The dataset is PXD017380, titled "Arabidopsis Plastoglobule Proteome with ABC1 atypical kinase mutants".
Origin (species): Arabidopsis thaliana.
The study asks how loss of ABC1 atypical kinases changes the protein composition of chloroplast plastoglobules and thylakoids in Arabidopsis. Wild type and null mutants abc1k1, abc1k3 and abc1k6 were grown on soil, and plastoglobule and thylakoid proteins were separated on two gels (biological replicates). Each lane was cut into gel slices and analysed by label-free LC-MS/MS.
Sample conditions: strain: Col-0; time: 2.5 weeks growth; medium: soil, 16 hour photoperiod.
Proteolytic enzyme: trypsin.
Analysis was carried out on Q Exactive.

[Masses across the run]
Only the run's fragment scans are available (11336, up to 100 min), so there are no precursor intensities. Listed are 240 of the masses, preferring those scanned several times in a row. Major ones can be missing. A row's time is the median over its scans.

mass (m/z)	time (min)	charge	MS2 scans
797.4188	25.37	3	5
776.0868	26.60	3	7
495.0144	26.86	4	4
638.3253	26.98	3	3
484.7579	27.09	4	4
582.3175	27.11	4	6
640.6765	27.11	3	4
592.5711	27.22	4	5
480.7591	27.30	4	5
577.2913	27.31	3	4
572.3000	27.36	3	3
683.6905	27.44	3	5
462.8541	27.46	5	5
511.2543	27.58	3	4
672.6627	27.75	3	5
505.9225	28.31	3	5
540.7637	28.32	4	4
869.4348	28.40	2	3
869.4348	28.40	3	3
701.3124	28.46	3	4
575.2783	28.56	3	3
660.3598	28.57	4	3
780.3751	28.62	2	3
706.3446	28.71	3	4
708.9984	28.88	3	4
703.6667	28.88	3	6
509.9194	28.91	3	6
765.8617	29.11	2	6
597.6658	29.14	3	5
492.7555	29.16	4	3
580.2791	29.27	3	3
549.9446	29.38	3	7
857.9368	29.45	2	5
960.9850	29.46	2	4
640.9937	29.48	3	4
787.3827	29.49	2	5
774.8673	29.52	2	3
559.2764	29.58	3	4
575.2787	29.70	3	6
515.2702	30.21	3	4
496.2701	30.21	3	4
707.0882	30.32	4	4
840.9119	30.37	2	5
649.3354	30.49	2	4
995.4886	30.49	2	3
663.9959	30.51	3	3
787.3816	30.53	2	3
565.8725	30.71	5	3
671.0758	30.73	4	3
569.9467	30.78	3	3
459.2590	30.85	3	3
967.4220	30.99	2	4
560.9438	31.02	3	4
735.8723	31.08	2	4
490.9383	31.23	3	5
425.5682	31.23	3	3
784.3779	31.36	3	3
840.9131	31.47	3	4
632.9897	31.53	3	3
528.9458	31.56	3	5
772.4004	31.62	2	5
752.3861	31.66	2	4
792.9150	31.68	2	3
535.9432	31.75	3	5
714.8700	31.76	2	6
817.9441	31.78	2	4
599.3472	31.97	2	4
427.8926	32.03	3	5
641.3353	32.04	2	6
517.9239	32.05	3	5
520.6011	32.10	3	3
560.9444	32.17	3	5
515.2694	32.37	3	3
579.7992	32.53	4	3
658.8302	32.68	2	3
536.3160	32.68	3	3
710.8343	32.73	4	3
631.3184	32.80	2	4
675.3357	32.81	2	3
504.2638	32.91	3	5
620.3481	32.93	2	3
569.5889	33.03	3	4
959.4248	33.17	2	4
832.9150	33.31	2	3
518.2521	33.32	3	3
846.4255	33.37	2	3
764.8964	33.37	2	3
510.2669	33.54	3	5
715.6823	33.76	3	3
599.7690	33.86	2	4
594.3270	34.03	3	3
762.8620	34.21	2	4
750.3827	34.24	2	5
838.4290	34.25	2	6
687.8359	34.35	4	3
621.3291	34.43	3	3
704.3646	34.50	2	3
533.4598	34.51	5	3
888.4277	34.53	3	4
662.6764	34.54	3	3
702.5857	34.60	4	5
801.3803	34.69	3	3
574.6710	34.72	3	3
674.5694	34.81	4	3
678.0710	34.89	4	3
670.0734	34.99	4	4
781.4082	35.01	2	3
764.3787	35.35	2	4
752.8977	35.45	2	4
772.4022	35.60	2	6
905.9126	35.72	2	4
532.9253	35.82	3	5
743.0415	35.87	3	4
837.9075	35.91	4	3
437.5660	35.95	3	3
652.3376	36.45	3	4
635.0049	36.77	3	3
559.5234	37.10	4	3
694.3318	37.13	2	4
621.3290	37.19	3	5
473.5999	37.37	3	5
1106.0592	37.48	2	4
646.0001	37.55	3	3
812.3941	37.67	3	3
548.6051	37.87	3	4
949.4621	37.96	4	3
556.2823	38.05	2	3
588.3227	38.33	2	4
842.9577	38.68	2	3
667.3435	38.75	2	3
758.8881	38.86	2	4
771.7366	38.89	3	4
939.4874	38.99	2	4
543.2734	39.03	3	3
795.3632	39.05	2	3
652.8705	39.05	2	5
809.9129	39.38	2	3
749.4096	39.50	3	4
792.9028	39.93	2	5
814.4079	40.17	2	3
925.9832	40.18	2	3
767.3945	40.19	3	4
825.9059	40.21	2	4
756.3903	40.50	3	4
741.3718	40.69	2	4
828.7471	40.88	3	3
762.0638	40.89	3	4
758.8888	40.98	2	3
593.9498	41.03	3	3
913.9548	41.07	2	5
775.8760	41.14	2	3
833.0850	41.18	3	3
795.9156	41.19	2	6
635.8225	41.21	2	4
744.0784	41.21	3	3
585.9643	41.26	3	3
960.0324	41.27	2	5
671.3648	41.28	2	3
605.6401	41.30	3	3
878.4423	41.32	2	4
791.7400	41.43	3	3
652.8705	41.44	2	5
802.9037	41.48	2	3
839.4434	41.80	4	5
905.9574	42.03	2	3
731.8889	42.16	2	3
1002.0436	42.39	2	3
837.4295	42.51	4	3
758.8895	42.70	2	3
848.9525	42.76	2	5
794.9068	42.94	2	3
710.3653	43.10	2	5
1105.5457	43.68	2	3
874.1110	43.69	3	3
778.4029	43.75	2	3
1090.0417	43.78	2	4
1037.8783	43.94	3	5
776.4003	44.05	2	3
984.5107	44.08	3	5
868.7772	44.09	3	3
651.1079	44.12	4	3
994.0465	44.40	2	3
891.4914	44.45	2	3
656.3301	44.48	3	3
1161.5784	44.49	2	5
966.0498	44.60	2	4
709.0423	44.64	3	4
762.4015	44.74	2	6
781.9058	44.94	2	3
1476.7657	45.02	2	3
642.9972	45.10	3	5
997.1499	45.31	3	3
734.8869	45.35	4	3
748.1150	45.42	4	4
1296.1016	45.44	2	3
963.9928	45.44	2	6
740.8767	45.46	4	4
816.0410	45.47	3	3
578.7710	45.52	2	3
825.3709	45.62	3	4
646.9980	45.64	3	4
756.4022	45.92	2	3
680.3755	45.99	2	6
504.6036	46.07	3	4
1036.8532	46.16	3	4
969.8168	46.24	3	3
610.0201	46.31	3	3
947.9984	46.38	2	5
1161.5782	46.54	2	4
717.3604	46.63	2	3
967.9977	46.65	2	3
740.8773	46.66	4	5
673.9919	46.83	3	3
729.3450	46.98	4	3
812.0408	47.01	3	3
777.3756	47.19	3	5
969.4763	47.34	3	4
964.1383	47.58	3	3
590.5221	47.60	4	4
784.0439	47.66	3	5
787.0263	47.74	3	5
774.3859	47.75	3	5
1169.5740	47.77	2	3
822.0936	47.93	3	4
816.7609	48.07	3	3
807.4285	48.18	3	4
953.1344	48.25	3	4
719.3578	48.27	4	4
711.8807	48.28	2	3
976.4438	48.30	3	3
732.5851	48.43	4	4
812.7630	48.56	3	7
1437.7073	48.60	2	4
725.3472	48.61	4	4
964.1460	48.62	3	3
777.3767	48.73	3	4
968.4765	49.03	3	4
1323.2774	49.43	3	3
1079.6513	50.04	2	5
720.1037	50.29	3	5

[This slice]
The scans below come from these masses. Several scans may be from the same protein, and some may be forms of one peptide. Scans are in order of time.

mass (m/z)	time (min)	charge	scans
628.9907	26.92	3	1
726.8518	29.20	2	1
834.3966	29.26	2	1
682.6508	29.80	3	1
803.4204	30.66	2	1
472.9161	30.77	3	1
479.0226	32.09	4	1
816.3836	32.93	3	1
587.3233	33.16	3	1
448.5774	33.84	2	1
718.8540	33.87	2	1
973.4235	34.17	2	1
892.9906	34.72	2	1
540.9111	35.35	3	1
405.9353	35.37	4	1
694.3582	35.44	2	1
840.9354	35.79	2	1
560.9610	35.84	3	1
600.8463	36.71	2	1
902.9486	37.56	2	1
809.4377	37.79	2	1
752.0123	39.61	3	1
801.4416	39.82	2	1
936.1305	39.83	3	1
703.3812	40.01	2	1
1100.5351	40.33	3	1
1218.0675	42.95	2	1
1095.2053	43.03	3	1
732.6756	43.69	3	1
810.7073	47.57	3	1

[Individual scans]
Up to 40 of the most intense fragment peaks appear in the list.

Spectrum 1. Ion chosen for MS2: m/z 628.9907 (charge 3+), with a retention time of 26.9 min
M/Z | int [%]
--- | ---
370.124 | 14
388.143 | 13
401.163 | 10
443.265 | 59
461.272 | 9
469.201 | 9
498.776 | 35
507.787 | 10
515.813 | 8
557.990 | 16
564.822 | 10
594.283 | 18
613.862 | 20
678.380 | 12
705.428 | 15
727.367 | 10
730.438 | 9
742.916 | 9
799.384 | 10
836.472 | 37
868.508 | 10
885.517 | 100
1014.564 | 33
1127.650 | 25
Assigned peaks:
- y4, 461.272
- y8, 885.517
- y8(2+), 443.265
- y9 +E, 1014.564
- y9(2+), 507.787
- y10 +I, 1127.650
- y11(2+) +V, 613.862
- y12(2+) +E, 678.380
- y13(2+) +E, 742.916
- b4, 401.163
- y8-NH3, 868.508
- y9-H2O(2+), 498.776
Leading candidate: AAEEEEVIEPQAKVTNK (prob. 90%)

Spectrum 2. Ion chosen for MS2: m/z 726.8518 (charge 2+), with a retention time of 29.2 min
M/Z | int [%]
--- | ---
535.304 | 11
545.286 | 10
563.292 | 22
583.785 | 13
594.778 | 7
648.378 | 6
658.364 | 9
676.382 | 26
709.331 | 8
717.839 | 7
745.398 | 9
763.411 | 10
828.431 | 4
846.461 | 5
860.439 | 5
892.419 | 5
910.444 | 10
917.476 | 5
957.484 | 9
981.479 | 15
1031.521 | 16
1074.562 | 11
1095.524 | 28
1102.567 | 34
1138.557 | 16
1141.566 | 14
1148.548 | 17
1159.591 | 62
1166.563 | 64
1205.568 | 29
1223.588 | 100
Assigned peaks:
- b6, 563.292
- b7 +L, 676.382
- b8 +S, 763.411
- b9 +M[Oxidation], 910.444
- b10 +A, 981.479
- b11 +N, 1095.524
- b12 +A, 1166.563
- b12(2+), 583.785
- b13 +G, 1223.588
- b6-H2O, 545.286
- b7-H2O, 658.364
- b8-H2O, 745.398
- b11-CH4SO, 1031.521
- b12-CH4SO, 1102.567
- b12-H2O, 1148.548
- b13-CH4SO, 1159.591
- b13-H2O, 1205.568
- a7, 648.378
- precursor-H2O(2+), 717.839
Leading candidate: HTGPGILSM[Oxidation]ANAGPN (prob. 99%)

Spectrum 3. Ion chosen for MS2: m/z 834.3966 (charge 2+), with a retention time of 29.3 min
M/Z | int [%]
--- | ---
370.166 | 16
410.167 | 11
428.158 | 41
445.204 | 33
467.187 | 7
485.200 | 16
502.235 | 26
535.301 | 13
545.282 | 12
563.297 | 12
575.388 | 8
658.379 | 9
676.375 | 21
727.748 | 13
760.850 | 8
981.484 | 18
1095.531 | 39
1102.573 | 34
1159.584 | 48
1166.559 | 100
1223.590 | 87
Compared with scan 2, this peptide measures about 215.09 Da heavier. Recurring here: scan 2's b6, b7, b10, b11, b12 and b13.
Assigned peaks:
- y4, 445.204
- y5 +G, 502.235
- b6, 563.297
- b7 +L, 676.375
- b10 +SM[Oxidation]A, 981.484
- b11 +N, 1095.531
- b12 +A, 1166.559
- b13 +G, 1223.590
- y5-NH3, 485.200
- b6-H2O, 545.282
- b7-H2O, 658.379
- b12-CH4SO, 1102.573
- b13-CH4SO, 1159.584
- a6, 535.301
Leading candidate: HTGPGILSM[Oxidation]ANAGPNTN (prob. 90%)

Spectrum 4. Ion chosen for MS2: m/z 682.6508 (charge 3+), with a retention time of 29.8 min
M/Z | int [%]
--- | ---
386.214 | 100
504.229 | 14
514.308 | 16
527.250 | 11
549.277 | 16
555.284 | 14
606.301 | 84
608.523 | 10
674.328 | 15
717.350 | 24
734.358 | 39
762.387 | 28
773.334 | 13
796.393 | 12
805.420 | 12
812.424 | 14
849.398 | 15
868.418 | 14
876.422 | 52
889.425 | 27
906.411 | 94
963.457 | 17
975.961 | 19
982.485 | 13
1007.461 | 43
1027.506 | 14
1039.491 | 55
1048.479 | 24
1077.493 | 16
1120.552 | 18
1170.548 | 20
Assigned peaks:
- y4, 386.214
- y5 +Y, 549.277
- y6 +G, 606.301
- y7 +Q, 734.358
- y8 +D, 849.398
- y9 +G, 906.411
- y10 +T, 1007.461
- y10(2+), 504.229
- b7, 762.387
- b8 +N, 876.422
- b9 +Y, 1039.491
- b5-NH3, 527.250
- b6-NH3, 674.328
Leading candidate: KTAENFANYTGDQGYPGGR (prob. 99%)

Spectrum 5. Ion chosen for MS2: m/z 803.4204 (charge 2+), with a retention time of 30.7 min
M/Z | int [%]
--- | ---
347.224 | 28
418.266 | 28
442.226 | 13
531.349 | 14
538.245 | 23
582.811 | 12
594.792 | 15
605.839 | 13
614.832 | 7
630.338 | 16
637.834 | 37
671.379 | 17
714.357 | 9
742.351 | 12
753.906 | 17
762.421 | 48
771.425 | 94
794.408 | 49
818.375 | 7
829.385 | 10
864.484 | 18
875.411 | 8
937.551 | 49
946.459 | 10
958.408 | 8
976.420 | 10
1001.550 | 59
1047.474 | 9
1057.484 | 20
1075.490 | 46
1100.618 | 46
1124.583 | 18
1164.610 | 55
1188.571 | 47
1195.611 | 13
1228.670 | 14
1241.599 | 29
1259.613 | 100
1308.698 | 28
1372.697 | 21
Assigned peaks:
- y3 +ISK, 347.224
- y4 +A, 418.266
- y5 +L, 531.349
- y8 +SM[Oxidation]V, 864.484
- y9 +H, 1001.550
- y10 +Y, 1164.610
- y10(2+), 582.811
- b4, 442.226
- b6 +YH, 742.351
- b7 +S, 829.385
- b8 +M[Oxidation], 976.420
- b9 +V, 1075.490
- b9(2+), 538.245
- b10 +L, 1188.571
- b10(2+), 594.792
- b11 +A, 1259.613
- b12 +I, 1372.697
- y9-CH4SO, 937.551
- y10-CH4SO, 1100.618
- y11-CH4SO, 1228.670
- y11-H2O(2+), 637.834
- b8-H2O, 958.408
- b9-H2O, 1057.484
- b11-CH4SO, 1195.611
- b11-H2O, 1241.599
- b12-CH4SO, 1308.698
- a6, 714.357
- precursor-CH4SO(2+), 771.425
- precursor-H2O(2+), 794.408
Leading candidate: EAIQYHSM[Oxidation]VLAISK (prob. 99%)

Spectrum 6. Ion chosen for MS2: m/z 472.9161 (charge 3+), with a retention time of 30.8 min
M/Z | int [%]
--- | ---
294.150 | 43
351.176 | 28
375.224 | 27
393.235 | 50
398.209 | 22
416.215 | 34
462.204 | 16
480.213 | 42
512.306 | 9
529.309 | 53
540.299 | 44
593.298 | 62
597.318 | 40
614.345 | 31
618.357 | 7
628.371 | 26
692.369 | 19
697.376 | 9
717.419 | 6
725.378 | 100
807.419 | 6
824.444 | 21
Assigned peaks:
- y2 +M[Oxidation]K, 294.150
- y3 +G, 351.176
- y4 +E, 480.213
- y5 +I, 593.298
- y6 +V, 692.369
- b4, 540.299
- b5 +G, 597.318
- b6 +Q, 725.378
- b7 +V, 824.444
- y4-CH4SO, 416.215
- y4-H2O, 462.204
- y6-CH4SO, 628.371
- b7-NH3, 807.419
Leading candidate: [Carbamidomethyl]-HVVFGQVIEGM[Oxidation]K (prob. 45%); or H[Carbamidomethyl]VVFGQVIEGM[Oxidation]K (prob. 30%)

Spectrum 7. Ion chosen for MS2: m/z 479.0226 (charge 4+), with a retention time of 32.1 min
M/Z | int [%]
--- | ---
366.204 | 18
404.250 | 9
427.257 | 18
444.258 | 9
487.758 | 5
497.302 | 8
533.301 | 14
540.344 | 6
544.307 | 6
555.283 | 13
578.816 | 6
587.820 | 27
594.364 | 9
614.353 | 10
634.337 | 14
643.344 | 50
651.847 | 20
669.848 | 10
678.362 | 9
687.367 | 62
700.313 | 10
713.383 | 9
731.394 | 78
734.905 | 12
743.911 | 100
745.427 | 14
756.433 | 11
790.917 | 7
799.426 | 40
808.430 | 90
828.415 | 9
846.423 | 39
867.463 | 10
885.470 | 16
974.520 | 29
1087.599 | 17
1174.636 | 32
Assigned peaks:
- y3 +EKK, 404.250
- y4 +E, 533.301
- y5 +T, 634.337
- y6 +P, 731.394
- y6(2+), 366.204
- y7 +D, 846.423
- y8 +K, 974.520
- y8(2+), 487.758
- y9 +L, 1087.599
- y9(2+), 544.307
- y10 +S, 1174.636
- y10(2+), 587.820
- y11(2+) +Q, 651.847
- y12(2+) +A, 687.367
- y13(2+) +L, 743.911
- y14(2+) +E, 808.430
- b4, 427.257
- b5 +L, 540.344
- y6-H2O, 713.383
- y7-H2O, 828.415
- y10-H2O(2+), 578.816
- y11-NH3(2+), 643.344
- y12-H2O(2+), 678.362
- y13-H2O(2+), 734.905
- y14-H2O(2+), 799.426
Leading candidate: IALELAQSLKDPTEEKK (prob. 99%)

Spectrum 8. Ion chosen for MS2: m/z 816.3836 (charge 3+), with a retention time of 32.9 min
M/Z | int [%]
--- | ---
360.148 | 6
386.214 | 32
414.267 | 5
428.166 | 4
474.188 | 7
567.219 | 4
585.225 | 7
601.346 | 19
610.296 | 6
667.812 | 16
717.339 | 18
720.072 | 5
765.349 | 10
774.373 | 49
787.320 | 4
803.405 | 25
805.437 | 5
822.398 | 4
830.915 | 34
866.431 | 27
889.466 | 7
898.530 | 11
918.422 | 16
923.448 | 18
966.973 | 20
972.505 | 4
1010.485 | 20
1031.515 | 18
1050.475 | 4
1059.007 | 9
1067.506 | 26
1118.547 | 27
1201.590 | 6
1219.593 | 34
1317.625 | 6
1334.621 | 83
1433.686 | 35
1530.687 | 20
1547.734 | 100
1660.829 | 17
Assigned peaks:
- y3 +PNR, 386.214
- y5 +SK, 601.346
- y7 +SD, 803.405
- y8 +D, 918.422
- y9 +L, 1031.515
- y10 +S, 1118.547
- y11 +T, 1219.593
- y11(2+), 610.296
- y12 +D, 1334.621
- y12(2+), 667.812
- y13 +V, 1433.686
- y13(2+), 717.339
- y14 +N, 1547.734
- y14(2+), 774.373
- y15 +I, 1660.829
- y15(2+), 830.915
- y16(2+) +A, 866.431
- y17(2+) +N, 923.448
- y18(2+) +S, 966.973
- y19(2+) +S, 1010.485
- y20(2+) +N, 1067.506
- b8, 787.320
- y11-H2O, 1201.590
- y14-NH3, 1530.687
- y14-H2O(2+), 765.349
- y15-NH3(2+), 822.398
- y20-NH3(2+), 1059.007
- b6-NH3, 585.225
Leading candidate: [Acetyl]-AAENSSNAINVDTSLDSDSKPNR (prob. 99%)

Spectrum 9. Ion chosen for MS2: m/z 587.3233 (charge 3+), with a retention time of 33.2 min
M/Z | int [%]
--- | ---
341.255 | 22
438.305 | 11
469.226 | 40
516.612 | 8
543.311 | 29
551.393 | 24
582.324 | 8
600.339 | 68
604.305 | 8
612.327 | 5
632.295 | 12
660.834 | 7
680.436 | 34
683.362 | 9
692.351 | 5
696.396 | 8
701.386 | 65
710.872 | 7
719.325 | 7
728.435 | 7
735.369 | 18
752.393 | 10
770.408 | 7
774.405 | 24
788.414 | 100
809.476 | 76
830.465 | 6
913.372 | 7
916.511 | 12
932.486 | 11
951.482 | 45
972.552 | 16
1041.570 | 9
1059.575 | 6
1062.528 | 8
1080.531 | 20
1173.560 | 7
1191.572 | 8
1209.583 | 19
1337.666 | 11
Assigned peaks:
- y5, 543.311
- y6 +G, 600.339
- y7 +T, 701.386
- y8 +S, 788.414
- y9 +Y, 951.482
- y10 +E, 1080.531
- y11 +E, 1209.583
- b3 +KVI, 341.255
- b4 +P, 438.305
- b5 +L, 551.393
- b6 +E, 680.436
- b7 +E, 809.476
- b8 +Y, 972.552
- b9 +S, 1059.575
- y6-H2O, 582.324
- y7-H2O, 683.362
- y8-H2O, 770.408
- y10-H2O, 1062.528
- y11-H2O, 1191.572
- b9-H2O, 1041.570
- int. PLEEY, 632.295
- int. PLEEYS, 719.325
Leading candidate: KVIPLEEYSTGPEGLK (prob. 99%)

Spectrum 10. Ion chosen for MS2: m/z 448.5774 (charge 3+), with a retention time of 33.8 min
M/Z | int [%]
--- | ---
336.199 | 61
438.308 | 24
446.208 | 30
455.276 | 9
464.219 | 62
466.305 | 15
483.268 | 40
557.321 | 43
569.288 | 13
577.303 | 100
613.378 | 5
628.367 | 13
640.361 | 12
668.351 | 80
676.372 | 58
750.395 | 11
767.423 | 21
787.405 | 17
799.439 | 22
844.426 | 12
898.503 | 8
Assigned peaks:
- y4, 464.219
- y5 +I, 577.303
- y6 +V, 676.372
- b3 +HVV, 336.199
- b4 +F, 483.268
- b6 +GQ, 668.351
- b7 +V, 767.423
- y4-H2O, 446.208
- y7-NH3, 787.405
- y8-NH3, 844.426
- b7-NH3, 750.395
- a4, 455.276
- a6, 640.361
Leading candidate: HVVFGQVIEGMK (prob. 90%)

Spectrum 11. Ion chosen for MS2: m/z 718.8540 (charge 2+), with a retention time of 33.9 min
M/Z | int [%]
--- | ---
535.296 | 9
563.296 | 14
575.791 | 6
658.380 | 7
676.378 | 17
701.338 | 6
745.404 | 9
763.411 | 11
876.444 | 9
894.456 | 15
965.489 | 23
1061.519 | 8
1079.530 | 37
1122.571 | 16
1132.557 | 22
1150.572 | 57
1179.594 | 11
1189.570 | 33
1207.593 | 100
Relative to scan 2, this peptide measures about 16.00 Da lighter. The peaks in common include that scan's b6, b7 and b8. Shifted by that mass, divided by the ion's charge: scan 2's b9 to 894.456, b10 to 965.489, b11 to 1079.530, b12 to 1150.572, b12(2+) to 575.791.
Assigned peaks:
- b6, 563.296
- b7 +L, 676.378
- b8 +S, 763.411
- b9 +M, 894.456
- b10 +A, 965.489
- b11 +N, 1079.530
- b12 +A, 1150.572
- b12(2+), 575.791
- b13 +G, 1207.593
- b8-H2O, 745.404
- b9-H2O, 876.444
- b11-H2O, 1061.519
- b12-H2O, 1132.557
- b13-H2O, 1189.570
- a12, 1122.571
- a13, 1179.594
Leading candidate: HTGPGILSMANAGPN (prob. 99%)

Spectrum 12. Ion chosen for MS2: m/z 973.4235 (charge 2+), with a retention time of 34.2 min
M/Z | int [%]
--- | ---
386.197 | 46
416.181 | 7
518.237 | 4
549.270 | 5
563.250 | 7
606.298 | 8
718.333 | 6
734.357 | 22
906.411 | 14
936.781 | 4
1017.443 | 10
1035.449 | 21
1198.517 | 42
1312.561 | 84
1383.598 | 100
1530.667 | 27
Relative to scan 4, this peptide measures about 100.10 Da lighter. Recurring here: that scan's y5, y6, y7 and y9.
Assigned peaks:
- y5, 549.270
- y6 +G, 606.298
- y7 +Q, 734.357
- y9 +GD, 906.411
- y10 +T[Formyl], 1035.449
- y10(2+), 518.237
- y11 +Y, 1198.517
- y12 +N, 1312.561
- y13 +A, 1383.598
- y14 +F, 1530.667
- b4, 416.181
- b5 +F, 563.250
- y10-H2O, 1017.443
Leading candidate: TAENFANYT[Formyl]GDQGYPGGR (prob. 90%)

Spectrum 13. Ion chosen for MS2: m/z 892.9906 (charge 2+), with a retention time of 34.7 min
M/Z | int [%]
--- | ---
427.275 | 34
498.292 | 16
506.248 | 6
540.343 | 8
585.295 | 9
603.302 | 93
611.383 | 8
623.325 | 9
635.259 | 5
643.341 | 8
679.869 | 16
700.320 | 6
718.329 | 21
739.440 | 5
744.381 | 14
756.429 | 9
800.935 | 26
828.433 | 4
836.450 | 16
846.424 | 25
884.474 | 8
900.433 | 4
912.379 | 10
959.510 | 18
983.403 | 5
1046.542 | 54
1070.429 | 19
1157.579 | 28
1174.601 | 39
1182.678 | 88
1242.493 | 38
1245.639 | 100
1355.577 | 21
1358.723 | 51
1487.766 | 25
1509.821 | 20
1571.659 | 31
Relative to scan 7, this peptide measures about 128.09 Da lighter. The peaks in common include scan 7's b5. Shifted by that mass: that scan's y5 to 506.248 (y4 here), y6 to 603.302 (y5 here), y7 to 718.329 (y6 here), y8 to 846.424 (y7 here), y9 to 959.510 (y8 here).
Assigned peaks:
- y4, 506.248
- y5 +P, 603.302
- y6 +D, 718.329
- y7 +K, 846.424
- y8 +L, 959.510
- y9 +S, 1046.542
- y10 +Q, 1174.601
- y11 +A, 1245.639
- y11(2+), 623.325
- y12 +L, 1358.723
- y12(2+), 679.869
- y13 +E, 1487.766
- y13(2+), 744.381
- y14(2+) +L, 800.935
- y15(2+) +A, 836.450
- b5, 540.343
- b6 +A, 611.383
- b7 +Q, 739.440
- b11, 1182.678
- b14 +PTE, 1509.821
- y5-H2O, 585.295
- y6-H2O, 700.320
- y10-NH3, 1157.579
- precursor-NH3(2+), 884.474
Leading candidate: IALELAQSLKDPTEEK (prob. 99%)

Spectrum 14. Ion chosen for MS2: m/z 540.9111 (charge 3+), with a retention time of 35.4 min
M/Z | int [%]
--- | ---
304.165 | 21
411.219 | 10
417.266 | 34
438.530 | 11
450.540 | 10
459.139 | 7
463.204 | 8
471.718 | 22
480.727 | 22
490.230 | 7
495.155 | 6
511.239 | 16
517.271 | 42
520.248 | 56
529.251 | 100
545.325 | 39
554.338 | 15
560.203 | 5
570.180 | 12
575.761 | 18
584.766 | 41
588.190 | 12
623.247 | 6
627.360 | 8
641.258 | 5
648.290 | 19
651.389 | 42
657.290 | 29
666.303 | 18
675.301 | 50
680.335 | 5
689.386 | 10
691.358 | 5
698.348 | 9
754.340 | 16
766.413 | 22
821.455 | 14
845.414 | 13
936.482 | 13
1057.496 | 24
Assigned peaks:
- y2 +ER, 304.165
- y5 +E[Cation:Al]KL, 698.348
- y6 +F, 845.414
- y7(2+) +D, 480.727
- y8 +P, 1057.496
- y8(2+), 529.251
- y10(2+) +YE, 675.301
- y10(3+), 450.540
- y5-H2O, 680.335
- y7-H2O(2+), 471.718
- y8-H2O(2+), 520.248
- y9-H2O(2+), 584.766
- y10-H2O(2+), 666.303
- int. PDFE[Cation:Al]K, 641.258
- int. PDFE[Cation:Al]KL, 754.340
Leading candidate: DGVYEPDFEKLER with an aluminium ion in place of three protons (+23.958 Da); the site is not settled (prob. 90%)

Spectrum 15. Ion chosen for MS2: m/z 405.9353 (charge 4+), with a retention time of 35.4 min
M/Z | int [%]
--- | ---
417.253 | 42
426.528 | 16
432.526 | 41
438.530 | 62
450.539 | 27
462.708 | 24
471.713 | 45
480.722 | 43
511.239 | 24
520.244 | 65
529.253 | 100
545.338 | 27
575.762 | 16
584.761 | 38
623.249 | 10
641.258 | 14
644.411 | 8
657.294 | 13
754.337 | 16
Assigned peaks:
- y3 +LER, 417.253
- y4 +K, 545.338
- y7(2+) +D[Cation:Al]FE, 480.722
- y8(2+) +P, 529.253
- y10(3+) +YE, 450.539
- y7-H2O(2+), 471.713
- y8-H2O(2+), 520.244
- y9-H2O(2+), 584.761
- int. PD[Cation:Al]FEK, 641.258
- int. PD[Cation:Al]FEKL, 754.337
Leading candidate: DGVYEPDFEKLER with an aluminium ion in place of three protons (+23.958 Da) (unlocalised) (prob. 40%)

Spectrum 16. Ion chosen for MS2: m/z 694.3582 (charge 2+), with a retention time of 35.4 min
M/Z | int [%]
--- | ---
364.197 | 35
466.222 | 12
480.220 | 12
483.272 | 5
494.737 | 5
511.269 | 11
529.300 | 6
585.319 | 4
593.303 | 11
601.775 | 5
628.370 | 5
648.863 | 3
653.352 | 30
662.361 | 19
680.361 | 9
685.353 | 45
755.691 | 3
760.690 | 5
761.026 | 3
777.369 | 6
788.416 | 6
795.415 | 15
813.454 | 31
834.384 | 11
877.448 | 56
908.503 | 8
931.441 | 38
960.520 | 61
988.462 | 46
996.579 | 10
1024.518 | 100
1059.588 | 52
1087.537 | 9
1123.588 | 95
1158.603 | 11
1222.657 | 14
Assigned peaks:
- y5, 593.303
- y8 +GQV, 877.448
- y9 +F, 1024.518
- y10 +V, 1123.588
- y11 +V, 1222.657
- b3 +[Formyl]-HVV, 364.197
- b4 +F, 511.269
- b7 +GQV, 795.415
- b8 +I, 908.503
- y5-CH4SO, 529.300
- y6-CH4SO, 628.370
- y8-CH4SO, 813.454
- y9-CH4SO, 960.520
- y10-CH4SO, 1059.588
- a4, 483.272
- precursor-CH4SO(2+), 662.361
- precursor-H2O(2+), 685.353
Leading candidate: [Formyl]-HVVFGQVIEGM[Oxidation]K (prob. 90%)

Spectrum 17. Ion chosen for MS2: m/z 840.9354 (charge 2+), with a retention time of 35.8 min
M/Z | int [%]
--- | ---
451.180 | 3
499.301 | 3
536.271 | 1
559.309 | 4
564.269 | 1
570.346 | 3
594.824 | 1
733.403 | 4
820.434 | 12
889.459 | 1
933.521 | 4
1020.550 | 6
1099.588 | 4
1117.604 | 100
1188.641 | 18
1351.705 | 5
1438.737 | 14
Assigned peaks:
- y5, 499.301
- y7 +YA, 733.403
- y8 +S, 820.434
- y9 +L, 933.521
- y10 +S, 1020.550
- y11 +P, 1117.604
- y11(2+), 559.309
- y12 +A, 1188.641
- y12(2+), 594.824
- y13 +Y, 1351.705
- y14 +S, 1438.737
- b5, 564.269
- y11-H2O, 1099.588
- a5, 536.271
Leading candidate: IESYAPSLSYAPVGAR (prob. 99%)

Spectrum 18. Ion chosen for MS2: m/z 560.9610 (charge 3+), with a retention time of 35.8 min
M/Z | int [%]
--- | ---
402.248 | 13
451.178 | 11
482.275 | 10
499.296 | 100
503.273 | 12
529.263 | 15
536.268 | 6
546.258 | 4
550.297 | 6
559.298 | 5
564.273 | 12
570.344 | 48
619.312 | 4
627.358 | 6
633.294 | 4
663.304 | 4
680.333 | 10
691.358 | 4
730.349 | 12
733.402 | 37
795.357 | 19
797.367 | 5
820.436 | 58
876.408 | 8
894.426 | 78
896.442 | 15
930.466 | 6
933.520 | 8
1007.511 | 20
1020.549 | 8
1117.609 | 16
Same neutral mass as scan 17, in a different charge state and at about the same time. Shared peaks include scan 17's b5, y5, y7, y8, y9, y10, y11 and y11(2+).
Assigned peaks:
- y4, 402.248
- y5 +P, 499.296
- y6 +A, 570.344
- y7 +Y, 733.402
- y8 +S, 820.436
- y9 +L, 933.520
- y10 +S, 1020.549
- y11 +P, 1117.609
- y11(2+), 559.298
- b5, 564.273
- y5-NH3, 482.275
- y11-H2O(2+), 550.297
- b5-H2O, 546.258
- b7-H2O, 730.349
- b9-H2O, 930.466
- int. PSLSYA, 619.312
Leading candidate: IESYAPSLSYAPVGAR (prob. 99%)

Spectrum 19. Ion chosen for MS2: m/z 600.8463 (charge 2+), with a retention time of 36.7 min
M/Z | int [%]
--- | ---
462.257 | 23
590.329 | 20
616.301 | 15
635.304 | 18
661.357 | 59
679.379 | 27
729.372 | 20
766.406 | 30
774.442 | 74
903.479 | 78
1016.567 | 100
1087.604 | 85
Against scan 13, this peptide measures about 584.29 Da lighter. Shifted by that mass: that scan's y9 to 462.257 (y4 here), y11 to 661.357 (y6 here), y12 to 774.442 (y7 here), y13 to 903.479 (y8 here).
Assigned peaks:
- y4, 462.257
- y6 +AQ, 661.357
- y7 +L, 774.442
- y8 +E, 903.479
- y9 +L, 1016.567
- y10 +A, 1087.604
Leading candidate: IALELAQSLKD (prob. 99%)

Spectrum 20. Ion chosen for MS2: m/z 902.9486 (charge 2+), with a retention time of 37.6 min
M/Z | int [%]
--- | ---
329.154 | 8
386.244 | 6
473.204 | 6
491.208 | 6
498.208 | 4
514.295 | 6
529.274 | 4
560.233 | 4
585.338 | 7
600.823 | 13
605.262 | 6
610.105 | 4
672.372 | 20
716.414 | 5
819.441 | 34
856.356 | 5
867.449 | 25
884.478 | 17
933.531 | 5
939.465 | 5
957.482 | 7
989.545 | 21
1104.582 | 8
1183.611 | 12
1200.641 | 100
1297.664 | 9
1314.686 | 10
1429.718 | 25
Assigned peaks:
- y4, 386.244
- y5 +Q, 514.295
- y6 +A, 585.338
- y7 +S, 672.372
- y8 +F, 819.441
- y10 +GL, 989.545
- y12 +PN, 1200.641
- y12(2+), 600.823
- y13 +N, 1314.686
- y14 +D, 1429.718
- b4, 491.208
- b5 +N, 605.262
- y12-NH3, 1183.611
- y13-NH3, 1297.664
- b4-H2O, 473.204
- b8-NH3, 856.356
Leading candidate: EFVDNPNGLFSAQAAPK (prob. 99%)

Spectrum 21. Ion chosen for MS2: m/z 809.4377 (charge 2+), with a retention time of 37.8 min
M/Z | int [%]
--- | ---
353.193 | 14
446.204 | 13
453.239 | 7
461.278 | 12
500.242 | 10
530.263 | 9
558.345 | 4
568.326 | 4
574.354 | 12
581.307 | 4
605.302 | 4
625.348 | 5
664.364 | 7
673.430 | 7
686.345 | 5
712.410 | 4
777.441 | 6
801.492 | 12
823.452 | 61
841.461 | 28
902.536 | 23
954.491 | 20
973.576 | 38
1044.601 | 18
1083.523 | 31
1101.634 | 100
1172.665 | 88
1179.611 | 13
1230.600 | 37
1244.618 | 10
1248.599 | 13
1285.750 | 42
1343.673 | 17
Assigned peaks:
- y5, 461.278
- y6 +L, 574.354
- y7 +V, 673.430
- y9 +GA, 801.492
- y10 +T, 902.536
- y11 +A, 973.576
- y12 +A, 1044.601
- y13 +G, 1101.634
- y14 +A, 1172.665
- y15 +L, 1285.750
- b4, 446.204
- b14, 1244.618
- b7-CH4SO, 581.307
- precursor-CH4SO(2+), 777.441
Leading candidate: NAM[Oxidation]LAGAATGAVLSAVGK (prob. 99%)

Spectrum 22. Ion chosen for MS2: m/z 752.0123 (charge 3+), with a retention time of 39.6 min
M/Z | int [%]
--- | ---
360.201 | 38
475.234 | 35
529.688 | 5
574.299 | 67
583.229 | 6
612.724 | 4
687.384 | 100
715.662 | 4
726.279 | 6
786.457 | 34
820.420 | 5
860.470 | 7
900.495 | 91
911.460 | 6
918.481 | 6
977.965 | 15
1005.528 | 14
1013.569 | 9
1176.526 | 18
Assigned peaks:
- y4, 475.234
- y5 +V, 574.299
- y6 +L, 687.384
- y8 +RG, 900.495
Leading candidate: [Acetyl]-MYPM[Oxidation]DSDYHRRGLVANDR (prob. 35%); or [Acetyl]-M[Oxidation]YPMDSDYHRRGLVANDR (prob. 25%)

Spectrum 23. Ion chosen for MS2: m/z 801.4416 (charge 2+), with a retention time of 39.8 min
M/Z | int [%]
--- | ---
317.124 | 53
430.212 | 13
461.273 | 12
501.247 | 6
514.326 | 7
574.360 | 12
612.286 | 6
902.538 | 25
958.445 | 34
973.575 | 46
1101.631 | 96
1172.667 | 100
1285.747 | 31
Against scan 21, this peptide measures about 15.99 Da lighter. Recurring here: scan 21's y5, y6, y10, y11, y13, y14 and y15. Shifted by that mass: that scan's b4 to 430.212.
Assigned peaks:
- y5, 461.273
- y6 +L, 574.360
- y10, 902.538
- y11 +A, 973.575
- y13 +GA, 1101.631
- y14 +A, 1172.667
- y15 +L, 1285.747
- b3 +NAM, 317.124
- b4 +L, 430.212
- b5 +A, 501.247
- b7-NH3, 612.286
Leading candidate: NAMLAGAATGAVLSAVGK (prob. 90%)

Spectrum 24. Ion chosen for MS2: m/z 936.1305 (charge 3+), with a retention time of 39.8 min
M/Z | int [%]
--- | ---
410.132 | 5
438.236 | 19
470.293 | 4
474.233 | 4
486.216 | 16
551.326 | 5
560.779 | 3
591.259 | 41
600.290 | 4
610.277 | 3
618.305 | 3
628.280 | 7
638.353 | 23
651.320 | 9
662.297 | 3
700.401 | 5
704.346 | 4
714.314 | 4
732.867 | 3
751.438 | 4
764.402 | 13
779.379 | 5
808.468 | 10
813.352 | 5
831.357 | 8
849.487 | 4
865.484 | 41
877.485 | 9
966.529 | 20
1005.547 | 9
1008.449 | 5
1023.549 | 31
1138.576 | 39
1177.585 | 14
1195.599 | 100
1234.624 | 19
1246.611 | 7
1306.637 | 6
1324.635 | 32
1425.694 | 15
Assigned peaks:
- y4, 438.236
- y5 +I, 551.326
- y6 +S, 638.353
- y7 +I, 751.438
- y8 +G, 808.468
- y9 +G, 865.484
- y10 +T, 966.529
- y11 +G, 1023.549
- y12 +N[Deamidated], 1138.576
- y13 +G, 1195.599
- y14 +E, 1324.635
- y15 +T, 1425.694
- b4, 470.293
- b6 +FM[Oxidation], 764.402
- b7 +I, 877.485
- b8 +Q, 1005.547
- b11 +GGD, 1234.624
- y12-H2O(2+), 560.779
- y13-H2O, 1177.585
- y14-H2O, 1306.637
- y15-H2O(2+), 704.346
- b6-CH4SO, 700.401
- b13-H2O(2+), 732.867
Leading candidate: IIKDFM[Oxidation]IQGGDFTEGN[Deamidated]GTGGISIYGAK (prob. 98%)

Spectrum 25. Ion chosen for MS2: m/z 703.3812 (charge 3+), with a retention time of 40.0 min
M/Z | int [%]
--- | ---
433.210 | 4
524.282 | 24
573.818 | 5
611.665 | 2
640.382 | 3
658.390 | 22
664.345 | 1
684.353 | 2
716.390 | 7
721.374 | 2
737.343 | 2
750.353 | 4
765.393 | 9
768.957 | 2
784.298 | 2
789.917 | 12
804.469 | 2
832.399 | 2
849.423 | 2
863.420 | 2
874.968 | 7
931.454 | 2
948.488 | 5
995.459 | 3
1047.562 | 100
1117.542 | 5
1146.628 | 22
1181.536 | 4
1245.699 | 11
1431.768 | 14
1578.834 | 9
Assigned peaks:
- y5, 664.345
- y6 +T, 765.393
- y8 +PK[Carbamidomethyl], 1047.562
- y8(2+), 524.282
- y9 +V, 1146.628
- y9(2+), 573.818
- y10 +V, 1245.699
- y12 +GE, 1431.768
- y12(2+), 716.390
- y13 +F, 1578.834
- y13(2+), 789.917
- y15(2+) +GL, 874.968
- y16(2+) +M[Oxidation], 948.488
- int. FGEV, 433.210
Leading candidate: IVM[Oxidation]GLFGEVVPK[Carbamidomethyl]TVENFR (prob. 75%)

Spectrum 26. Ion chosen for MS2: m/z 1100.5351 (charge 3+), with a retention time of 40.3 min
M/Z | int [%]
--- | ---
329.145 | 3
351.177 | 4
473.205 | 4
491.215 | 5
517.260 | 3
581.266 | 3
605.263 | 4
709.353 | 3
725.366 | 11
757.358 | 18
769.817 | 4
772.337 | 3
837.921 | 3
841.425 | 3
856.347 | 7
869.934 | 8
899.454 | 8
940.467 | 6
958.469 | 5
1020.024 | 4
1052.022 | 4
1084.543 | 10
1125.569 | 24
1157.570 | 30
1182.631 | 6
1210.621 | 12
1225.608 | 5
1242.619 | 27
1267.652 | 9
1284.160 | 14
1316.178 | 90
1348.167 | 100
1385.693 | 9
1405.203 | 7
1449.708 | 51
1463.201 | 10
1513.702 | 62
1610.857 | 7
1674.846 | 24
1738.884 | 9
Compared with scan 20, this peptide measures about 1494.70 Da heavier. The peaks in common include that scan's b4 and b5. Moved by the same mass, divided by the ion's charge: that scan's y12(2+) to 1348.167 (y25(2+) here).
Assigned peaks:
- y5, 581.266
- y7 +FI, 841.425
- y13, 1513.702
- y13(2+), 757.358
- y15 +PK, 1738.884
- y15(2+), 869.934
- y21(2+), 1157.570
- y23(2+) +GL, 1242.619
- y25(2+) +PN, 1348.167
- y26(2+) +N, 1405.203
- b4, 491.215
- b5 +N, 605.263
- y5-CH4SO, 517.260
- y13-CH4SO, 1449.708
- y21-CH4SO(2+), 1125.569
- y23-CH4SO(2+), 1210.621
- y25-CH4SO(2+), 1316.178
- b4-H2O, 473.205
- b8-NH3, 856.347
- int. VDN, 329.145
Leading candidate: EFVDNPNGLFSAQAAPKPPPAM[Oxidation]YFITEGM[Oxidation]K (prob. 90%)

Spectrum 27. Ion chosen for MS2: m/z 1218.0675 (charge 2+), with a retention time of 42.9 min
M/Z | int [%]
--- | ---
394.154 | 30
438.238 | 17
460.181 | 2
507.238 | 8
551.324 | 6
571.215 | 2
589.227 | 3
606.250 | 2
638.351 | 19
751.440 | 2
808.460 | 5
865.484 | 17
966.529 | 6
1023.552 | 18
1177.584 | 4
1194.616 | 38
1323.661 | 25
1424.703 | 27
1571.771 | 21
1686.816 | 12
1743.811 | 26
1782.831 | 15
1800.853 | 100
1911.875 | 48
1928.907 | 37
Against scan 24, this peptide measures about 371.25 Da lighter. Recurring here: scan 24's y4, y5, y6, y7, y8, y9, y10 and y11.
Assigned peaks:
- y4, 438.238
- y5 +I, 551.324
- y6 +S, 638.351
- y7 +I, 751.440
- y8 +G, 808.460
- y9 +G, 865.484
- y10 +T, 966.529
- y11 +G, 1023.552
- y13 +GN, 1194.616
- y14 +E, 1323.661
- y15 +T, 1424.703
- y16 +F, 1571.771
- y17 +D, 1686.816
- y18 +G, 1743.811
- y19 +G, 1800.853
- y20 +Q, 1928.907
- y13-NH3, 1177.584
- y19-H2O, 1782.831
- y20-NH3, 1911.875
Leading candidate: DFMIQGGDFTEGNGTGGISIYGAK (prob. 99%)

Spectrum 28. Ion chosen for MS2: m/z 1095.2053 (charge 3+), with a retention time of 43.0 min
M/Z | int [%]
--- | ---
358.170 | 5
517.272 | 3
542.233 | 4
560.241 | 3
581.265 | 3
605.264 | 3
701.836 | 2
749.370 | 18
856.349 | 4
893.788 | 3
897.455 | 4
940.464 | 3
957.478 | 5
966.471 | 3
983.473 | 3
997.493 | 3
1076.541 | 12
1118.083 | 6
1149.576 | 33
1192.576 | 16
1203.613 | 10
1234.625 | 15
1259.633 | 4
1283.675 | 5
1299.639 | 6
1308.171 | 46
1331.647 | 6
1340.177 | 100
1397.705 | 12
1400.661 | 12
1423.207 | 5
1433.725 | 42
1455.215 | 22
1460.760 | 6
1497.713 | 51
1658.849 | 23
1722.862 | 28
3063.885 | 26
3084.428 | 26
Compared with scan 26, this peptide measures about 15.99 Da lighter. Shared peaks include scan 26's b5 and y5. Moved by the same mass, divided by the ion's charge: that scan's y13 to 1497.713, y13(2+) to 749.370, y15 to 1722.862, y21(2+) to 1149.576, y23(2+) to 1234.625.
Assigned peaks:
- y5, 581.265
- y12, 1400.661
- y13 +P, 1497.713
- y13(2+), 749.370
- y15 +PK, 1722.862
- y16(2+) +A, 897.455
- y21(2+), 1149.576
- y23(2+) +GL, 1234.625
- y25(2+) +PN, 1340.177
- b5, 605.264
- y13-CH4SO, 1433.725
- y25-CH4SO(2+), 1308.171
- y25-NH3(2+), 1331.647
- b8-NH3, 856.349
Leading candidate: EFVDNPNGLFSAQAAPKPPPAMYFITEGM[Oxidation]K (prob. 70%); or EFVDNPNGLFSAQAAPKPPPAM[Oxidation]YFITEGMK (prob. 20%)

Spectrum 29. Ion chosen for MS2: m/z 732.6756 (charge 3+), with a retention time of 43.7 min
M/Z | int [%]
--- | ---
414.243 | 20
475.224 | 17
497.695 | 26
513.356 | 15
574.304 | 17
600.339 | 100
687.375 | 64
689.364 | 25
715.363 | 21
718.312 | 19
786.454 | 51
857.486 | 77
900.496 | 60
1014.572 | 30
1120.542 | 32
Assigned peaks:
- y4, 475.224
- y5 +V, 574.304
- y6 +L, 687.375
- y8 +RG, 900.496
- b11-NH3(2+), 718.312
Leading candidate: MYPMDSDYHRRGLVANDR (prob. 60%)

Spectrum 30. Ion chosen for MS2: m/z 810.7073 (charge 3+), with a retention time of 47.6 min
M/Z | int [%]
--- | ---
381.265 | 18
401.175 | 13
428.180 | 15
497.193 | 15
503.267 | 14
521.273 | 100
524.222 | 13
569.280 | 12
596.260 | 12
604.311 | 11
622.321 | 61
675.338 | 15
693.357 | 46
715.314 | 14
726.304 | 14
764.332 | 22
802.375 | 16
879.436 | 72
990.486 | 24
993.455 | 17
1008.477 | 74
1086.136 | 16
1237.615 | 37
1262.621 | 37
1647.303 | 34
Assigned peaks:
- y4, 521.273
- y5 +T, 622.321
- y6 +A, 693.357
- y7 +W, 879.436
- y8 +E, 1008.477
- y4-H2O, 503.267
- y5-H2O, 604.311
- y6-H2O, 675.338
- y14-H2O(2+), 802.375
- int. PDSQ, 428.180
Leading candidate: WVDFFNPDSQSVEWATPW[Trp->Kynurenin]SK (prob. 35%)

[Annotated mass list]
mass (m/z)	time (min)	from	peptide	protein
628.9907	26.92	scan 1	AAEEEEVIEPQAKVTNK	CYP20-3
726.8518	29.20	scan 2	HTGPGILSM[Oxidation]ANAGPN	CYP20-3
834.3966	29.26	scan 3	HTGPGILSM[Oxidation]ANAGPNTN	CYP20-3
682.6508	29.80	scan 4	KTAENFANYTGDQGYPGGR	Chlorophyll a-b binding protein, chloroplastic (A0A654EA44)
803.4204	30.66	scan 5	EAIQYHSM[Oxidation]VLAISK	FLU
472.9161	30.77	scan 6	[Carbamidomethyl]-HVVFGQVIEGM[Oxidation]K (only a guess)	CYP20-3, if the peptide is right
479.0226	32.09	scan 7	IALELAQSLKDPTEEKK	FLU
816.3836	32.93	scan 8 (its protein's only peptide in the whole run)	[Acetyl]-AAENSSNAINVDTSLDSDSKPNR	TIM22-3 (rests on one peptide)
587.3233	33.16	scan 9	KVIPLEEYSTGPEGLK	FKBP18
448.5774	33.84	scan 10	HVVFGQVIEGMK	CYP20-3
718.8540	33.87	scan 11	HTGPGILSMANAGPN	CYP20-3
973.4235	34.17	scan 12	TAENFANYT[Formyl]GDQGYPGGR	Chlorophyll a-b binding protein, chloroplastic (A0A654EA44)
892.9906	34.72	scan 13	IALELAQSLKDPTEEK	FLU
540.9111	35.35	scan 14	DGVYEPDFEKLER with an aluminium ion in place of three protons (+23.958 Da); the site is not settled	Chlorophyll a-b binding protein, chloroplastic (A0A654EA44)
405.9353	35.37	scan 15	DGVYEPDFEKLER and an aluminium ion in place of three protons (+23.958 Da), position not fixed by the fragments (only a guess)	Chlorophyll a-b binding protein, chloroplastic (A0A654EA44), if the peptide is right
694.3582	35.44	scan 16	[Formyl]-HVVFGQVIEGM[Oxidation]K	CYP20-3
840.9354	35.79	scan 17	IESYAPSLSYAPVGAR	FLU
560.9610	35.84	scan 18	IESYAPSLSYAPVGAR	FLU
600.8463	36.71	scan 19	IALELAQSLKD	FLU
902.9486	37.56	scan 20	EFVDNPNGLFSAQAAPK	FKBP18
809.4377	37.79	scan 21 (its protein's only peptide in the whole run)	NAM[Oxidation]LAGAATGAVLSAVGK	OEP161 (rests on one peptide)
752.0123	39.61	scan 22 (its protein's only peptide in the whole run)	[Acetyl]-MYPM[Oxidation]DSDYHRRGLVANDR (only a guess)	PTI13, if the peptide is right (rests on one peptide)
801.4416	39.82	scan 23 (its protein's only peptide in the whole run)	NAMLAGAATGAVLSAVGK	OEP161 (rests on one peptide)
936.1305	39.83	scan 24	IIKDFM[Oxidation]IQGGDFTEGN[Deamidated]GTGGISIYGAK	CYP20-3
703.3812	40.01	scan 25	IVM[Oxidation]GLFGEVVPK[Carbamidomethyl]TVENFR (uncertain)	CYP20-3, if the peptide is right
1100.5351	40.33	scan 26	EFVDNPNGLFSAQAAPKPPPAM[Oxidation]YFITEGM[Oxidation]K	FKBP18
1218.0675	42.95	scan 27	DFMIQGGDFTEGNGTGGISIYGAK	CYP20-3
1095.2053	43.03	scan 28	EFVDNPNGLFSAQAAPKPPPAMYFITEGM[Oxidation]K (site uncertain)	FKBP18
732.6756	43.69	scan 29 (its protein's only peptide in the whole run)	MYPMDSDYHRRGLVANDR (uncertain)	PTI13, if the peptide is right (rests on one peptide)
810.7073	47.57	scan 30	WVDFFNPDSQSVEWATPW[Trp->Kynurenin]SK (only a guess)	Chlorophyll a-b binding protein, chloroplastic (A0A654EA44), if the peptide is right

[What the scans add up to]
- Scans 1, 2, 3, 10, 11, 16, 24 and 27: 6 peptides of Peptidyl-prolyl cis-trans isomerase CYP20-3, chloroplastic (CYP20-3, P34791). These scans cover residues 80-96, 147-173, 183-199 and 217-228 of its 260 residues. Scans 6 and 25 may belong here too.
- Scans 4, 12 and 14: 3 peptides of Chlorophyll a-b binding protein, chloroplastic (AN1_LOCUS1714, A0A654EA44). These scans cover residues 180-198 and 211-223 of its 258 residues. Scans 15 and 30 may belong here too.
- Scans 5, 7, 13, 17, 18 and 19: 5 peptides of Protein FLUORESCENT IN BLUE LIGHT, chloroplastic (FLU, Q940U6). These scans cover residues 173-188, 228-244 and 261-274 of its 316 residues.
- Scans 9, 20, 26 and 28: 3 peptides of Peptidyl-prolyl cis-trans isomerase FKBP18, chloroplastic (FKBP18, Q9LM71). These scans cover residues 78-93 and 158-187 of its 232 residues.